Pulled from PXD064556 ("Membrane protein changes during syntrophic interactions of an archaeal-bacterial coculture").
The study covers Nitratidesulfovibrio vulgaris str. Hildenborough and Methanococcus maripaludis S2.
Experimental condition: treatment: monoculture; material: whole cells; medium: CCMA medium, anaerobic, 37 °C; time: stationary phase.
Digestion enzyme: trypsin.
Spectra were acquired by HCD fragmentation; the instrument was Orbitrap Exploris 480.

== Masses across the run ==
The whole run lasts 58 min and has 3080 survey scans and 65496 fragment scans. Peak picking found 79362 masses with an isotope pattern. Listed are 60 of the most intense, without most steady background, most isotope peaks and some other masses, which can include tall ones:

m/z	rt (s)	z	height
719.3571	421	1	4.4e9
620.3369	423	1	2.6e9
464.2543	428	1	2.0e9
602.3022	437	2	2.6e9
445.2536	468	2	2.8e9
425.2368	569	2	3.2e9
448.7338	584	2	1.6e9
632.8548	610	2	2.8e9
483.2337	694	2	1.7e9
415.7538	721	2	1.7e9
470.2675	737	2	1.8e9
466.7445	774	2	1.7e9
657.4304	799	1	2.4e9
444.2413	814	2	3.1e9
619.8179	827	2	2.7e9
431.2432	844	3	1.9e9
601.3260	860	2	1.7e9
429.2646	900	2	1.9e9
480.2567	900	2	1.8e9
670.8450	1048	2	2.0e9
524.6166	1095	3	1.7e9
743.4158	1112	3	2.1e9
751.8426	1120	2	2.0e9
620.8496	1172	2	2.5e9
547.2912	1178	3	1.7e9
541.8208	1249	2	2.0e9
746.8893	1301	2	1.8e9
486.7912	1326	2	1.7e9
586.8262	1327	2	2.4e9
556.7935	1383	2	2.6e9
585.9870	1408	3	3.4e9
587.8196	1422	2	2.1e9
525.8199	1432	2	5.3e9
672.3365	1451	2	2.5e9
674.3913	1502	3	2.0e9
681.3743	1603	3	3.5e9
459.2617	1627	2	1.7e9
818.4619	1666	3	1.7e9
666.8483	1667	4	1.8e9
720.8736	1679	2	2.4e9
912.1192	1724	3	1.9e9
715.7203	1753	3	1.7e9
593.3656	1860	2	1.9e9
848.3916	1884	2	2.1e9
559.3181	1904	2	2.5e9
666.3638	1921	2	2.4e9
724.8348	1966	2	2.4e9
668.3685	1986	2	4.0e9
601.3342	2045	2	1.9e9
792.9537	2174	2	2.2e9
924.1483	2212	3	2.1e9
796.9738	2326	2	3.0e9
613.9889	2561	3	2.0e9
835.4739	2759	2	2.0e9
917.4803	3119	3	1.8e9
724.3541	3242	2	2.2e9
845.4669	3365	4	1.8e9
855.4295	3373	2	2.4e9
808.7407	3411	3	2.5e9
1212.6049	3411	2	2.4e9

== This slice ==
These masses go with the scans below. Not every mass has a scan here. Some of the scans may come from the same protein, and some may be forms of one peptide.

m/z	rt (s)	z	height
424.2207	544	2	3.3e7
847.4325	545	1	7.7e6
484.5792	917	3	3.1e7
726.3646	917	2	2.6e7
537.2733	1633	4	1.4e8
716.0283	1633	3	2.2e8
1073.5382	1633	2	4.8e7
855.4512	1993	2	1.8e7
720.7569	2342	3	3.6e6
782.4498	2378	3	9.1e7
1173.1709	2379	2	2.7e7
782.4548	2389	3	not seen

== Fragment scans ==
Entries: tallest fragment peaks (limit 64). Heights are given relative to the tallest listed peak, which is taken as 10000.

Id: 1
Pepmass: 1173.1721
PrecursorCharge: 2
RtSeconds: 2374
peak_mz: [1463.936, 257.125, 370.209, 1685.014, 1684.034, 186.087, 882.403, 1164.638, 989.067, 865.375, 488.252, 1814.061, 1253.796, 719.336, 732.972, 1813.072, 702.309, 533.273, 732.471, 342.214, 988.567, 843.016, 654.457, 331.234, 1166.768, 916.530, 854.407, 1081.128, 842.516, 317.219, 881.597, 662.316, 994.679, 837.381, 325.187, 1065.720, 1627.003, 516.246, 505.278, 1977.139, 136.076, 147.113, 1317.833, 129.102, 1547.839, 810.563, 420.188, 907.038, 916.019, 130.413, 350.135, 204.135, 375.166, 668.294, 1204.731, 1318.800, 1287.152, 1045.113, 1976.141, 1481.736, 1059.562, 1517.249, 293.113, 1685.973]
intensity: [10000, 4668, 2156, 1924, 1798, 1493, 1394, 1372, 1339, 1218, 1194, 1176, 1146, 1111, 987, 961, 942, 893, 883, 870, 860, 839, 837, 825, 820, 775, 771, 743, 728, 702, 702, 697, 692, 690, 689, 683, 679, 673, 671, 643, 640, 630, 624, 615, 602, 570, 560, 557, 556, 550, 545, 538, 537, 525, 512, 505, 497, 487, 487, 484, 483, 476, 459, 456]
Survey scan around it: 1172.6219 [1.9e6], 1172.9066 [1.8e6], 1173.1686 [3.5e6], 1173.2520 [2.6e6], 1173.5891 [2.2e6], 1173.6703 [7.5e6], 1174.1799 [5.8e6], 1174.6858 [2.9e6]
Peak labels:
147.113 → y1 +K
331.234 → y3 +AI
654.457 → y6 +PLI
810.563 → y7 +R
881.597 → y8 +A
994.679 → y9 +L
1065.720 → y10 +A
1166.768 → y11 +T
1253.796 → y12 +S
1463.936 → y14 +PL
732.471 → y14(2+)
1627.003 → y15 +Y
1684.034 → y16 +G
842.516 → y16(2+)
1813.072 → y17 +E
907.038 → y17(2+)
1976.141 → y18 +Y
988.567 → y18(2+)
1045.113 → y19(2+) +L
186.087 → b2 +AN
257.125 → b3 +A
370.209 → b4 +L
533.273 → b5 +Y
662.316 → b6 +E
719.336 → b7 +G
882.403 → b8 +Y
129.102 → y1-H2O
516.246 → b5-NH3
702.309 → b7-NH3
865.375 → b8-NH3
342.214 → a4
505.278 → a5
854.407 → a8
293.113 → YE internal
350.135 → YEG internal
136.076 → imm(Y)
732.972 → y14(2+) isotope
843.016 → y16(2+) isotope
989.067 → y18(2+) isotope
1814.061 → y17 isotope
1977.139 → y18 isotope
Best candidate: ANALYEGYPLSTALARPLIAIK - 0.99
From: Argininosuccinate synthase (argG, P61527)

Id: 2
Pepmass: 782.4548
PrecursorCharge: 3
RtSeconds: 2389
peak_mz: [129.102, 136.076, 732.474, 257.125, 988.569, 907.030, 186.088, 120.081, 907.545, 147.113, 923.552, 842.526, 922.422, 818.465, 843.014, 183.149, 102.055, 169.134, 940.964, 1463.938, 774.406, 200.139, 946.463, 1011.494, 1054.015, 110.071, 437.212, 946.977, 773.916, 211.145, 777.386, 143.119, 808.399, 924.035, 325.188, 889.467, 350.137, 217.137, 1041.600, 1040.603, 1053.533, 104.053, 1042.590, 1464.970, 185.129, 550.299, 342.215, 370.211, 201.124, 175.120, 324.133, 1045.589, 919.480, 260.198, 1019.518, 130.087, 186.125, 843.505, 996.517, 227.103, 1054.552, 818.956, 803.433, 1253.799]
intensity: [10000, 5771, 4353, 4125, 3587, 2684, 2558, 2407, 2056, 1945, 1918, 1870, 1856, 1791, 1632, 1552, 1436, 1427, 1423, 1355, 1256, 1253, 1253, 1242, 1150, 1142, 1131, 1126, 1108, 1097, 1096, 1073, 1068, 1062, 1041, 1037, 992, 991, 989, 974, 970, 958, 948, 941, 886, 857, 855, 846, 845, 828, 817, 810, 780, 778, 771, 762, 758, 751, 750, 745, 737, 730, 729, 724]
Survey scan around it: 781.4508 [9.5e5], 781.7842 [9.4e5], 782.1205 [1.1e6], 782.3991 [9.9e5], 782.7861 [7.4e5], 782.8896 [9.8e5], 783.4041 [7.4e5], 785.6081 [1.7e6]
Same neutral mass as scan 1, in a different charge state and at about the same time. The peaks in common include that scan's b3, b4, y1, y12, y14, y14(2+), y17(2+) and y18(2+).
Peak labels:
147.113 → y1 +K
260.198 → y2 +I
1253.799 → y12
1463.938 → y14 +PL
732.474 → y14(2+)
907.030 → y17(2+) +EGY
988.569 → y18(2+) +Y
186.088 → b2 +AN
257.125 → b3 +A
370.211 → b4 +L
129.102 → y1-H2O
130.087 → y1-NH3
342.215 → a4
350.137 → YEG internal
102.055 → imm(E)
136.076 → imm(Y)
Best candidate: ANALYEGYPLSTALARPLIAIK - 0.90
From: Argininosuccinate synthase (argG, P61527)

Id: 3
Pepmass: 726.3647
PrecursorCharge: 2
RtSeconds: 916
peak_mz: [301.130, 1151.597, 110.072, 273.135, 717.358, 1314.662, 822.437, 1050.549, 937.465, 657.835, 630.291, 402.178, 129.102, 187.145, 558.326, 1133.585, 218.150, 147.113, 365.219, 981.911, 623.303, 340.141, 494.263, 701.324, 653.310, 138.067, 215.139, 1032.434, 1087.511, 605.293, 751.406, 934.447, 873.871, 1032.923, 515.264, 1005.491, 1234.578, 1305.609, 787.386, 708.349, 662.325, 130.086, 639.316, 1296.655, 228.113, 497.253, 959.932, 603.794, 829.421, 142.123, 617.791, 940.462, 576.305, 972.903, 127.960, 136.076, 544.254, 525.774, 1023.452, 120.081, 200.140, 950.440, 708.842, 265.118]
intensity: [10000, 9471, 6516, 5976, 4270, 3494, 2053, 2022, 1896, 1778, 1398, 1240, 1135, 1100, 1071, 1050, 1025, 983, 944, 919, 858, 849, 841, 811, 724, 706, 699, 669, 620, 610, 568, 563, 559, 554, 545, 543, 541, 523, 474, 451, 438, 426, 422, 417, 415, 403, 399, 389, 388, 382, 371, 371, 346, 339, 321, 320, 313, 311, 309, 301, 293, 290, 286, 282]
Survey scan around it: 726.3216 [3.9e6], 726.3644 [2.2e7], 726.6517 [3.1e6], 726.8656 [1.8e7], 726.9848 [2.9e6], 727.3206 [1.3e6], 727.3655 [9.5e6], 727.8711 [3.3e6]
Peak labels:
147.113 → y1 +K
218.150 → y2 +A
365.219 → y3 +F
494.263 → y4 +E
623.303 → y5 +E
751.406 → y6 +K
822.437 → y7 +A
937.465 → y8 +D
1050.549 → y9 +I
525.774 → y9(2+)
1151.597 → y10 +T
576.305 → y10(2+)
1314.662 → y11 +Y
657.835 → y11(2+)
301.130 → b2 +HY
402.178 → b3 +T
515.264 → b4 +I
630.291 → b5 +D
701.324 → b6 +A
829.421 → b7 +K
1087.511 → b9 +EE
544.254 → b9(2+)
1234.578 → b10 +F
617.791 → b10(2+)
1305.609 → b11 +A
653.310 → b11(2+)
129.102 → y1-H2O
130.086 → y1-NH3
200.140 → y2-H2O
605.293 → y5-H2O
1133.585 → y10-H2O
1296.655 → y11-H2O
497.253 → b4-H2O
940.462 → b8-H2O
273.135 → a2
717.358 → p-H2O(2+)
187.145 → TI-CO internal
215.139 → TI internal
265.118 → YT internal
110.072 → imm(H)
120.081 → imm(F)
136.076 → imm(Y)
Best candidate: HYTIDAKEEFAK - 0.99
From: Argininosuccinate synthase (argG, P61527)

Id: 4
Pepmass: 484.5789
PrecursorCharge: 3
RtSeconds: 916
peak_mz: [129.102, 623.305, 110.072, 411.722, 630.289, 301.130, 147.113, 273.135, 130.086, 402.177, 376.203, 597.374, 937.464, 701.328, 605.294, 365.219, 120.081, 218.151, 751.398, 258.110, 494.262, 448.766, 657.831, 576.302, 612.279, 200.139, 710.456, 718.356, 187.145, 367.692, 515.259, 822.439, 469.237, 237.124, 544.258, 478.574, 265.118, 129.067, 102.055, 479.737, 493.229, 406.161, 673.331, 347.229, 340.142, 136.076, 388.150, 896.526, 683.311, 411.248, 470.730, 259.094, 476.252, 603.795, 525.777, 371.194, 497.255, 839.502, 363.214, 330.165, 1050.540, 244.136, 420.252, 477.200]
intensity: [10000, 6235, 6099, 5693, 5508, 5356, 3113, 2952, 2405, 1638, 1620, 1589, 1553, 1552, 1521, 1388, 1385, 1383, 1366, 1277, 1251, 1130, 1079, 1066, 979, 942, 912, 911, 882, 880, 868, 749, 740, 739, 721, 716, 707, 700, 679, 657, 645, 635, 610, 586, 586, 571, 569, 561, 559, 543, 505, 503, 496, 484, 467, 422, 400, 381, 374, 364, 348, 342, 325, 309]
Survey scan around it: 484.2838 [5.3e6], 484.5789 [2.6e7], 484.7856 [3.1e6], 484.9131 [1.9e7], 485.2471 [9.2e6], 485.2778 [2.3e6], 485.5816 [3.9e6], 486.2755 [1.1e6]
The same neutral mass as scan 3, in a different charge state and at about the same time. The peaks in common include scan 3's y5, y6, y7, y8, y9, y9(2+), y10(2+) and y11(2+).
Peak labels:
147.113 → y1 +K
218.151 → y2 +A
365.219 → y3 +F
494.262 → y4 +E
623.305 → y5 +E
751.398 → y6 +K
376.203 → y6(2+)
822.439 → y7 +A
411.722 → y7(2+)
937.464 → y8 +D
469.237 → y8(2+)
1050.540 → y9 +I
525.777 → y9(2+)
576.302 → y10(2+) +T
657.831 → y11(2+) +Y
301.130 → b2 +HY
402.177 → b3 +T
515.259 → b4 +I
630.289 → b5 +D
701.328 → b6 +A
479.737 → b8(2+) +KE
544.258 → b9(2+) +E
129.102 → y1-H2O
130.086 → y1-NH3
200.139 → y2-H2O
476.252 → y4-H2O
605.294 → y5-H2O
367.692 → y6-NH3(2+)
497.255 → b4-H2O
612.279 → b5-H2O
683.311 → b6-H2O
470.730 → b8-H2O(2+)
273.135 → a2
673.331 → a6
478.574 → p-H2O(3+)
237.124 → YT-CO internal
259.094 → EE internal
265.118 → YT internal
330.165 → TID internal
388.150 → EEF-H2O internal
406.161 → EEF internal
477.200 → EEFA internal
493.229 → YTID internal
102.055 → imm(E)
110.072 → imm(H)
120.081 → imm(F)
136.076 → imm(Y)
Best candidate: HYTIDAKEEFAK - 0.99
From: Argininosuccinate synthase (argG, P61527)

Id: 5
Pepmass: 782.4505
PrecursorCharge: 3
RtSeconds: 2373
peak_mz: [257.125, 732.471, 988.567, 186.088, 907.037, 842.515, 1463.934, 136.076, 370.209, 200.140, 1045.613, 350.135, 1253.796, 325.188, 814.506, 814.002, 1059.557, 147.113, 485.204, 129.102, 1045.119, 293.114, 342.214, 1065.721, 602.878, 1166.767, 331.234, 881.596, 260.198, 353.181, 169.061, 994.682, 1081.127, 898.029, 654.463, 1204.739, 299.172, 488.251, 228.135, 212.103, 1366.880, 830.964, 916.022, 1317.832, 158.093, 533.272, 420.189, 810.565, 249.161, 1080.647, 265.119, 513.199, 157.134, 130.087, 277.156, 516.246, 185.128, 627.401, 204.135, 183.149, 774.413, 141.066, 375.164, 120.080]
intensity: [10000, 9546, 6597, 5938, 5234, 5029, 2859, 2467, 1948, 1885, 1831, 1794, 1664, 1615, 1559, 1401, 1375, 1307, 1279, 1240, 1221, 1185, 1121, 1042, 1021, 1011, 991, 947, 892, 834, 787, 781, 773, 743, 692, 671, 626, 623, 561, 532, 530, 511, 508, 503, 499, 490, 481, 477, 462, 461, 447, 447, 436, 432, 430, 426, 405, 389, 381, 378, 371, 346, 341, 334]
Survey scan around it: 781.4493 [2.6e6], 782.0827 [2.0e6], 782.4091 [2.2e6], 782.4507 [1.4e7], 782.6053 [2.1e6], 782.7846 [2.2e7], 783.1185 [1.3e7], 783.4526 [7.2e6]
Same neutral mass as scan 1, in a different charge state and at about the same time. Recurring here: scan 1's y10, y11, y12, y14, y14(2+), y16(2+), y17(2+) and y18(2+).
Peak labels:
147.113 → y1 +K
260.198 → y2 +I
331.234 → y3 +A
654.463 → y6 +PLI
810.565 → y7 +R
881.596 → y8 +A
994.682 → y9 +L
1065.721 → y10 +A
1166.767 → y11 +T
1253.796 → y12 +S
627.401 → y12(2+)
1366.880 → y13 +L
1463.934 → y14 +P
732.471 → y14(2+)
814.002 → y15(2+) +Y
842.515 → y16(2+) +G
907.037 → y17(2+) +E
988.567 → y18(2+) +Y
186.088 → b2 +AN
257.125 → b3 +A
370.209 → b4 +L
533.272 → b5 +Y
129.102 → y1-H2O
130.087 → y1-NH3
898.029 → y17-H2O(2+)
169.061 → b2-NH3
353.181 → b4-NH3
516.246 → b5-NH3
158.093 → a2
342.214 → a4
157.134 → AL-CO internal
185.128 → AL internal
249.161 → LY-CO internal
265.119 → YE-CO internal
277.156 → LY internal
293.114 → YE internal
299.172 → NAL internal
350.135 → YEG internal
513.199 → YEGY internal
136.076 → imm(Y)
814.506 → y15(2+) isotope
Best candidate: ANALYEGYPLSTALARPLIAIK - 0.99
From: Argininosuccinate synthase (argG, P61527)

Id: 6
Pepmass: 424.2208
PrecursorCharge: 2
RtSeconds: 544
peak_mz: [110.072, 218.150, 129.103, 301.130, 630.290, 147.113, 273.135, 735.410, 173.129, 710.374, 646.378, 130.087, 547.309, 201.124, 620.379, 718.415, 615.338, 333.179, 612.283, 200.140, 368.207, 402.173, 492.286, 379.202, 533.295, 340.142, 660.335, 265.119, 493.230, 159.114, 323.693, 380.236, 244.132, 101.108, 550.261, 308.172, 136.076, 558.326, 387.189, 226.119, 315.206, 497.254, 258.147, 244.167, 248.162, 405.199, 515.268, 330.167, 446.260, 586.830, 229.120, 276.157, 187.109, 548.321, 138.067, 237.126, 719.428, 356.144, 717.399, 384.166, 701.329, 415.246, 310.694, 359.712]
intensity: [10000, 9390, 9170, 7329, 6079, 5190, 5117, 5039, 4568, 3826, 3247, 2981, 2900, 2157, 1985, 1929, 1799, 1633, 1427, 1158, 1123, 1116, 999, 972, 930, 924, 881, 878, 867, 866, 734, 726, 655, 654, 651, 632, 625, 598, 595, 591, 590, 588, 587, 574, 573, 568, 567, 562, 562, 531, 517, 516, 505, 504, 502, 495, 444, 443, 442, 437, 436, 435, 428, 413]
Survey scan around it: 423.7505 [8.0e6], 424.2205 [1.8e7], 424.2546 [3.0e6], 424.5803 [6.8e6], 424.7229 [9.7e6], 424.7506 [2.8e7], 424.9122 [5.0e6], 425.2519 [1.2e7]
Against scan 3, this peptide measures about 604.29 Da lighter. Shared peaks include that scan's b2, b3, b4, b5, b6, y1 and y2. Shifted by that mass: scan 3's y8 to 333.179 (y3 here), y9 to 446.260 (y4 here), y10 to 547.309 (y5 here), y11 to 710.374 (y6 here).
Peak labels:
147.113 → y1 +K
218.150 → y2 +A
333.179 → y3 +D
446.260 → y4 +I
547.309 → y5 +T
710.374 → y6 +Y
301.130 → b2 +HY
402.173 → b3 +T
515.268 → b4 +I
630.290 → b5 +D
701.329 → b6 +A
129.103 → y1-H2O
130.087 → y1-NH3
200.140 → y2-H2O
201.124 → y2-NH3
384.166 → b3-H2O
497.254 → b4-H2O
612.283 → b5-H2O
273.135 → a2
229.120 → ID internal
237.126 → YT-CO internal
265.119 → YT internal
330.167 → TID internal
493.230 → YTID internal
101.108 → imm(K)
110.072 → imm(H)
136.076 → imm(Y)
Best candidate: HYTIDAK - 0.99
From: Argininosuccinate synthase (argG, P61527)

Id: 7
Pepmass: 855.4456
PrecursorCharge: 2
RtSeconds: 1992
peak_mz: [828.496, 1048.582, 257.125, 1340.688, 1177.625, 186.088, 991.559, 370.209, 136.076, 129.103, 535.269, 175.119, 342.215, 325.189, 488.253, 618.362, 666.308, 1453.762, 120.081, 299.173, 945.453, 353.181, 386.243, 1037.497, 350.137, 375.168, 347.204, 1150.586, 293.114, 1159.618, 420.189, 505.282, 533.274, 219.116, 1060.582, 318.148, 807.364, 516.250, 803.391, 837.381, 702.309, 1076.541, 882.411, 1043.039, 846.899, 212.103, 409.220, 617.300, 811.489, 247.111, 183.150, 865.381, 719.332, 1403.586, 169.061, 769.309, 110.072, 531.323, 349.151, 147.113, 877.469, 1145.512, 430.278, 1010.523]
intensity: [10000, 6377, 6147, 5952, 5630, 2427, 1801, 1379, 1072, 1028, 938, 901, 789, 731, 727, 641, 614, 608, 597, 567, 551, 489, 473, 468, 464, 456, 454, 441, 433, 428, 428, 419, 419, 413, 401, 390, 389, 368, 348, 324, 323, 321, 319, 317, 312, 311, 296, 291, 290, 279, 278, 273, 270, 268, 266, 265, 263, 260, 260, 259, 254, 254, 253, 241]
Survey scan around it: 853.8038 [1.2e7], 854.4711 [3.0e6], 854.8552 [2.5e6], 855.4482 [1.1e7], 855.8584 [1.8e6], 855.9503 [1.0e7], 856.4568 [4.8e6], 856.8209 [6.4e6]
Compared with scan 1, this peptide measures about 635.45 Da lighter. Recurring here: that scan's b2, b3, b4, b5 and b7. Moved by the same mass: scan 1's y10 to 430.278 (y4 here), y11 to 531.323 (y5 here), y14 to 828.496 (y8 here), y15 to 991.559 (y9 here), y16 to 1048.582 (y10 here).
Peak labels:
175.119 → y1 +R
430.278 → y4 +ALA
531.323 → y5 +T
618.362 → y6 +S
828.496 → y8 +PL
991.559 → y9 +Y
1048.582 → y10 +G
1177.625 → y11 +E
1340.688 → y12 +Y
1453.762 → y13 +L
186.088 → b2 +AN
257.125 → b3 +A
370.209 → b4 +L
533.274 → b5 +Y
719.332 → b7 +EG
342.215 → y3-NH3
1159.618 → y11-H2O
169.061 → b2-NH3
353.181 → b4-NH3
516.250 → b5-NH3
702.309 → b7-NH3
865.381 → b8-NH3
505.282 → a5
293.114 → YE internal
299.173 → NAL internal
318.148 → GYP internal
350.137 → YEG internal
136.076 → imm(Y)
Best candidate: ANALYEGYPLSTALAR - 0.99
From: Argininosuccinate synthase (argG, P61527)

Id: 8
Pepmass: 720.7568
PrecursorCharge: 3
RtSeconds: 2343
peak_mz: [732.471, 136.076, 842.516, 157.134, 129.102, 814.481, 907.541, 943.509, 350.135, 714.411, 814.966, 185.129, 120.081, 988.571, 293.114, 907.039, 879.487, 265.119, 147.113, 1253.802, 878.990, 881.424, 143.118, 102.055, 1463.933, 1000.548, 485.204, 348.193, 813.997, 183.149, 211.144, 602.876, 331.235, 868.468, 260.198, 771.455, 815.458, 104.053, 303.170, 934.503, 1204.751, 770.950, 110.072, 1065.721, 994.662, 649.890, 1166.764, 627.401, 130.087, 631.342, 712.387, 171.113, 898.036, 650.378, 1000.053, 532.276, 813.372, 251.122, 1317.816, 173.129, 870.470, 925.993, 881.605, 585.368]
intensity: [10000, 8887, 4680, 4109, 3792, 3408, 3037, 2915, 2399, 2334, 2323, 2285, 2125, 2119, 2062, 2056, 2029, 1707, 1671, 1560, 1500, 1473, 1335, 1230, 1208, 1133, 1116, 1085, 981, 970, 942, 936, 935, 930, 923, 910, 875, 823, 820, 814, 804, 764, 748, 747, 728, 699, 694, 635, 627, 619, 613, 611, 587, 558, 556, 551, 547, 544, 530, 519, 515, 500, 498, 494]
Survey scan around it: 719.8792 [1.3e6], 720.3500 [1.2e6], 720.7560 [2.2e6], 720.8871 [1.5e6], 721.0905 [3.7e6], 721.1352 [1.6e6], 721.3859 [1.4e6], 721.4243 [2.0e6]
Compared with scan 1, this peptide measures about 185.08 Da lighter. The peaks in common include scan 1's y10, y11, y12, y14, y14(2+), y16(2+), y17(2+) and y18(2+). Moved by the same mass: that scan's b4 to 185.129 (b2 here), b5 to 348.193 (b3 here).
Peak labels:
147.113 → y1 +K
260.198 → y2 +I
331.235 → y3 +A
881.605 → y8
1065.721 → y10 +AL
1166.764 → y11 +T
1253.802 → y12 +S
627.401 → y12(2+)
1463.933 → y14 +PL
732.471 → y14(2+)
813.997 → y15(2+) +Y
842.516 → y16(2+) +G
907.039 → y17(2+) +E
988.571 → y18(2+) +Y
185.129 → b2 +AL
348.193 → b3 +Y
129.102 → y1-H2O
130.087 → y1-NH3
898.036 → y17-H2O(2+)
157.134 → a2
183.149 → PL-CO internal
211.144 → PL internal
265.119 → YE-CO internal
293.114 → YE internal
350.135 → YEG internal
102.055 → imm(E)
136.076 → imm(Y)
907.541 → y17(2+) isotope
Best candidate: ALYEGYPLSTALARPLIAIK - 0.99
From: Argininosuccinate synthase (argG, P61527)

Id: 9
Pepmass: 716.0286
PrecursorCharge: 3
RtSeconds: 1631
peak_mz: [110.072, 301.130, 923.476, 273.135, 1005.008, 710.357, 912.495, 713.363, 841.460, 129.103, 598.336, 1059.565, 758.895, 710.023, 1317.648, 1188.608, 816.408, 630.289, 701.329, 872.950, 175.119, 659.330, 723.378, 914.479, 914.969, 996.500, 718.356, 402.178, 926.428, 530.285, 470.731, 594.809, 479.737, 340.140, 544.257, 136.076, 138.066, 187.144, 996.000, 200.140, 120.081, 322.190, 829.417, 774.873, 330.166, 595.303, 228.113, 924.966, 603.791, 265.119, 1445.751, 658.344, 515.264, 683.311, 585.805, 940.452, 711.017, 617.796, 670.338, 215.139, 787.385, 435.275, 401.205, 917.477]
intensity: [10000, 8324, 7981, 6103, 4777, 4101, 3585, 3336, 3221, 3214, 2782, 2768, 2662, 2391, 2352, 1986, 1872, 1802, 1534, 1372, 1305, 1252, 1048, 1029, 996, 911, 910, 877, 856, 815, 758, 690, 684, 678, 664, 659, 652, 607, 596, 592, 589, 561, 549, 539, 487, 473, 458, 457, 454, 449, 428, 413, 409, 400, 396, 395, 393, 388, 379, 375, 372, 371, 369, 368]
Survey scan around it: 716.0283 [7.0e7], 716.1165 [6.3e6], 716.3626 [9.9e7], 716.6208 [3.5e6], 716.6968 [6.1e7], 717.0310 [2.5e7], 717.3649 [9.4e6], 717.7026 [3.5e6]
Compared with scan 4, this peptide measures about 694.35 Da heavier. Shared peaks include scan 4's b2, b3, b4, b5, b6, b8(2+) and b9(2+). Moved by the same mass: that scan's y1 to 841.460 (y6 here), y2 to 912.495 (y7 here), y3 to 1059.565 (y8 here), y4 to 1188.608 (y9 here), y5 to 1317.648 (y10 here).
Peak labels:
175.119 → y1 +R
322.190 → y2 +F
435.275 → y3 +I
598.336 → y4 +Y
713.363 → y5 +D
841.460 → y6 +K
912.495 → y7 +A
1059.565 → y8 +F
530.285 → y8(2+)
1188.608 → y9 +E
594.809 → y9(2+)
1317.648 → y10 +E
659.330 → y10(2+)
1445.751 → y11 +K
723.378 → y11(2+)
758.895 → y12(2+) +A
816.408 → y13(2+) +D
872.950 → y14(2+) +I
923.476 → y15(2+) +T
1005.008 → y16(2+) +Y
670.338 → y16(3+)
301.130 → b2 +HY
402.178 → b3 +T
515.264 → b4 +I
630.289 → b5 +D
701.329 → b6 +A
829.417 → b7 +K
479.737 → b8(2+) +E
544.257 → b9(2+) +E
617.796 → b10(2+) +F
774.873 → b13(2+) +AKD
585.805 → y9-H2O(2+)
914.969 → y15-NH3(2+)
996.000 → y16-H2O(2+)
996.500 → y16-NH3(2+)
683.311 → b6-H2O
940.452 → b8-H2O
470.731 → b8-H2O(2+)
273.135 → a2
710.023 → p-H2O(3+)
710.357 → p-NH3(3+)
187.144 → TI-CO internal
200.140 → AK internal
215.139 → TI internal
265.119 → YT internal
330.166 → TID internal
401.205 → TIDA internal
110.072 → imm(H)
120.081 → imm(F)
136.076 → imm(Y)
Best candidate: HYTIDAKEEFAKDYIFR - 0.99
From: Argininosuccinate synthase (argG, P61527)

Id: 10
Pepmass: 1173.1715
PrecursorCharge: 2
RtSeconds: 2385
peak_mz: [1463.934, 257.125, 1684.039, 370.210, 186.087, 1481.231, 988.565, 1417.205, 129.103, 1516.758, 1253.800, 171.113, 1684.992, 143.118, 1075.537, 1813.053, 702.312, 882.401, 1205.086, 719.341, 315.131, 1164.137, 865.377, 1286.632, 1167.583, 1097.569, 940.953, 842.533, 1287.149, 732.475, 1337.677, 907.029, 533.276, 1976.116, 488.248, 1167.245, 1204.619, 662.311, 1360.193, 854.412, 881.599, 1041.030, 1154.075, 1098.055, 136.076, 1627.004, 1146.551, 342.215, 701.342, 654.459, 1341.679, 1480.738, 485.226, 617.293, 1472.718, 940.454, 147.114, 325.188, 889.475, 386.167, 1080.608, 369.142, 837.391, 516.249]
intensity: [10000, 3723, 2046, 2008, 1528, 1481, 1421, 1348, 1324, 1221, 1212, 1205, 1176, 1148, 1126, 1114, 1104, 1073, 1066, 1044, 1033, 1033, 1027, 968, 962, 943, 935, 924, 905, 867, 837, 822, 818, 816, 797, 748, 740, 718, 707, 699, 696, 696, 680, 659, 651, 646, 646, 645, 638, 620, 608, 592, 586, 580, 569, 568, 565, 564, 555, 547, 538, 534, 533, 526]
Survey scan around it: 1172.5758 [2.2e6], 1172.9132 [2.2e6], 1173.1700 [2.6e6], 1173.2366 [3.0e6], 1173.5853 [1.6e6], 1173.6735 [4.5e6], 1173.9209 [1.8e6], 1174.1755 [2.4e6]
The same precursor as scan 1 and at about the same time. Recurring here: scan 1's y14, y14(2+), y15, y16, y17, y17(2+), y18 and y18(2+).
Peak labels:
147.114 → y1 +K
654.459 → y6
881.599 → y8 +AR
1253.800 → y12
1463.934 → y14 +PL
732.475 → y14(2+)
1627.004 → y15 +Y
1684.039 → y16 +G
1813.053 → y17 +E
907.029 → y17(2+)
1976.116 → y18 +Y
988.565 → y18(2+)
1080.608 → y20(2+) +AL
186.087 → b2 +AN
257.125 → b3 +A
370.210 → b4 +L
533.276 → b5 +Y
662.311 → b6 +E
719.341 → b7 +G
882.401 → b8 +Y
129.103 → y1-H2O
516.249 → b5-NH3
702.312 → b7-NH3
865.377 → b8-NH3
342.215 → a4
854.412 → a8
136.076 → imm(Y)
Best candidate: ANALYEGYPLSTALARPLIAIK - 0.99
From: Argininosuccinate synthase (argG, P61527)

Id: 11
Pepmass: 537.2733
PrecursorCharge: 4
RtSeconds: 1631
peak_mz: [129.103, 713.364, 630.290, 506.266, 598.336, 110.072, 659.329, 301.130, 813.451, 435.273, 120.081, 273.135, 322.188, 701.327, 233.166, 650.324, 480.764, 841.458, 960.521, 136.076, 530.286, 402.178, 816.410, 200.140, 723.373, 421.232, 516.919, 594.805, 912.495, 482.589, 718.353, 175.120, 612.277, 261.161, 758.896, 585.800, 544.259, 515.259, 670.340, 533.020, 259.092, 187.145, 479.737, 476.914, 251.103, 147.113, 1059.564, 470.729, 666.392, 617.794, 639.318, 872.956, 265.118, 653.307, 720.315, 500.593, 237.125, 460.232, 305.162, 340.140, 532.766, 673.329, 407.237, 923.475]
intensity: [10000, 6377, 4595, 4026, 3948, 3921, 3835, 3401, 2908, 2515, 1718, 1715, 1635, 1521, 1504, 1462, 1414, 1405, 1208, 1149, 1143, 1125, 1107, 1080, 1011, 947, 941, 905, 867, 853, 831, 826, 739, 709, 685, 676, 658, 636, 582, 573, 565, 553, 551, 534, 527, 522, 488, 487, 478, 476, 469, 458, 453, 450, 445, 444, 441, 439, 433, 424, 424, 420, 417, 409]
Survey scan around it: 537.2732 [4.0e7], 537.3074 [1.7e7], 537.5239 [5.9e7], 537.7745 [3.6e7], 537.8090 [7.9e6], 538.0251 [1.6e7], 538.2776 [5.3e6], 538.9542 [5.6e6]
Same neutral mass as scan 9, at another charge and at about the same time. The peaks in common include that scan's y9(2+), y10(2+), y11(2+), y12(2+), y13(2+), y14(2+), y15(2+) and y16(3+).
Peak labels:
175.120 → y1 +R
322.188 → y2 +F
435.273 → y3 +I
598.336 → y4 +Y
713.364 → y5 +D
841.458 → y6 +K
421.232 → y6(2+)
912.495 → y7 +A
1059.564 → y8 +F
530.286 → y8(2+)
594.805 → y9(2+) +E
659.329 → y10(2+) +E
723.373 → y11(2+) +K
482.589 → y11(3+)
758.896 → y12(2+) +A
506.266 → y12(3+)
816.410 → y13(2+) +D
872.956 → y14(2+) +I
923.475 → y15(2+) +T
670.340 → y16(3+) +Y
301.130 → b2 +HY
402.178 → b3 +T
515.259 → b4 +I
630.290 → b5 +D
701.327 → b6 +A
479.737 → b8(2+) +KE
544.259 → b9(2+) +E
617.794 → b10(2+) +F
653.307 → b11(2+) +A
516.919 → b13(3+) +KD
305.162 → y2-NH3
585.800 → y9-H2O(2+)
650.324 → y10-H2O(2+)
612.277 → b5-H2O
470.729 → b8-H2O(2+)
273.135 → a2
673.329 → a6
532.766 → p-H2O(4+)
533.020 → p-NH3(4+)
200.140 → AK internal
233.166 → IF-CO internal
237.125 → YT-CO internal
259.092 → EE internal
261.161 → IF internal
265.118 → YT internal
110.072 → imm(H)
120.081 → imm(F)
136.076 → imm(Y)
Best candidate: HYTIDAKEEFAKDYIFR - 0.99
From: Argininosuccinate synthase (argG, P61527)

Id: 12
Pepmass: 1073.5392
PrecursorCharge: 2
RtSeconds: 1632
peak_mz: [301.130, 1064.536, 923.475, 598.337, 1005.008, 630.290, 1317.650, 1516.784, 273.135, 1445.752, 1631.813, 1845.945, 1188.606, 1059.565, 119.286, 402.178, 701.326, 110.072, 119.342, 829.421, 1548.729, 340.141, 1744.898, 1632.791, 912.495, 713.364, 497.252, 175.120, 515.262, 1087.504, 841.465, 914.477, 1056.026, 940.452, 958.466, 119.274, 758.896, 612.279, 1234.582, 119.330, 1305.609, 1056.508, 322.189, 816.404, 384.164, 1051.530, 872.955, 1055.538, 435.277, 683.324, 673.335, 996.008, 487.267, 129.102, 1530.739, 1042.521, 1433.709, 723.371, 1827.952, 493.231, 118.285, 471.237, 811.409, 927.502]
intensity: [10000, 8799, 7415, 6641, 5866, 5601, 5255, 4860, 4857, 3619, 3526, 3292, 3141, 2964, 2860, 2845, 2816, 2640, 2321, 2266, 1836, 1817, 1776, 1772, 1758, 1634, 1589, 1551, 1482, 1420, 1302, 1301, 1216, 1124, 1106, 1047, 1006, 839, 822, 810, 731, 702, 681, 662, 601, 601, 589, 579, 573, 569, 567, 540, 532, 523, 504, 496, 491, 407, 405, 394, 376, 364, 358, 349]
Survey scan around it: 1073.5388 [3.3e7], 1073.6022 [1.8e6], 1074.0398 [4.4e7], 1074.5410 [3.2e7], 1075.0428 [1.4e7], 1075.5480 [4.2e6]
Same neutral mass as scan 9, at another charge and at about the same time. Shared peaks include scan 9's y10, y11, y11(2+), y12(2+), y13(2+), y14(2+), y15(2+) and y16(2+).
Peak labels:
175.120 → y1 +R
322.189 → y2 +F
435.277 → y3 +I
598.337 → y4 +Y
713.364 → y5 +D
841.465 → y6 +K
912.495 → y7 +A
1059.565 → y8 +F
1188.606 → y9 +E
1317.650 → y10 +E
1445.752 → y11 +K
723.371 → y11(2+)
1516.784 → y12 +A
758.896 → y12(2+)
1631.813 → y13 +D
816.404 → y13(2+)
1744.898 → y14 +I
872.955 → y14(2+)
1845.945 → y15 +T
923.475 → y15(2+)
1005.008 → y16(2+) +Y
301.130 → b2 +HY
402.178 → b3 +T
515.262 → b4 +I
630.290 → b5 +D
701.326 → b6 +A
829.421 → b7 +K
958.466 → b8 +E
1087.504 → b9 +E
1234.582 → b10 +F
1305.609 → b11 +A
1433.709 → b12 +K
1548.729 → b13 +D
914.477 → y15-H2O(2+)
996.008 → y16-H2O(2+)
384.164 → b3-H2O
497.252 → b4-H2O
612.279 → b5-H2O
811.409 → b7-H2O
940.452 → b8-H2O
1530.739 → b13-H2O
273.135 → a2
487.267 → a4
673.335 → a6
1064.536 → p-H2O(2+)
493.231 → YTID internal
110.072 → imm(H)
Best candidate: HYTIDAKEEFAKDYIFR - 0.99
From: Argininosuccinate synthase (argG, P61527)

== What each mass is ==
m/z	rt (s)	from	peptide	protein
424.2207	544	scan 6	HYTIDAK	argG
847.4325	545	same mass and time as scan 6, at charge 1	HYTIDAK	argG
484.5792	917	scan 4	HYTIDAKEEFAK	argG
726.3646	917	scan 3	HYTIDAKEEFAK	argG
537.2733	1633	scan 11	HYTIDAKEEFAKDYIFR	argG
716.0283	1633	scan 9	HYTIDAKEEFAKDYIFR	argG
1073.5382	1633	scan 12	HYTIDAKEEFAKDYIFR	argG
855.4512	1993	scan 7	ANALYEGYPLSTALAR	argG
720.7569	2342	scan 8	ALYEGYPLSTALARPLIAIK	argG
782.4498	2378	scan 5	ANALYEGYPLSTALARPLIAIK	argG
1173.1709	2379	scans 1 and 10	ANALYEGYPLSTALARPLIAIK	argG
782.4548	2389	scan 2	ANALYEGYPLSTALARPLIAIK	argG

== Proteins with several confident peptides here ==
- Scans 1, 2, 3, 4, 5, 6, 7, 8, 9, 10, 11 and 12: 6 peptides of Argininosuccinate synthase (argG, P61527). These scans cover residues 60-76 and 80-101 of its 397 residues.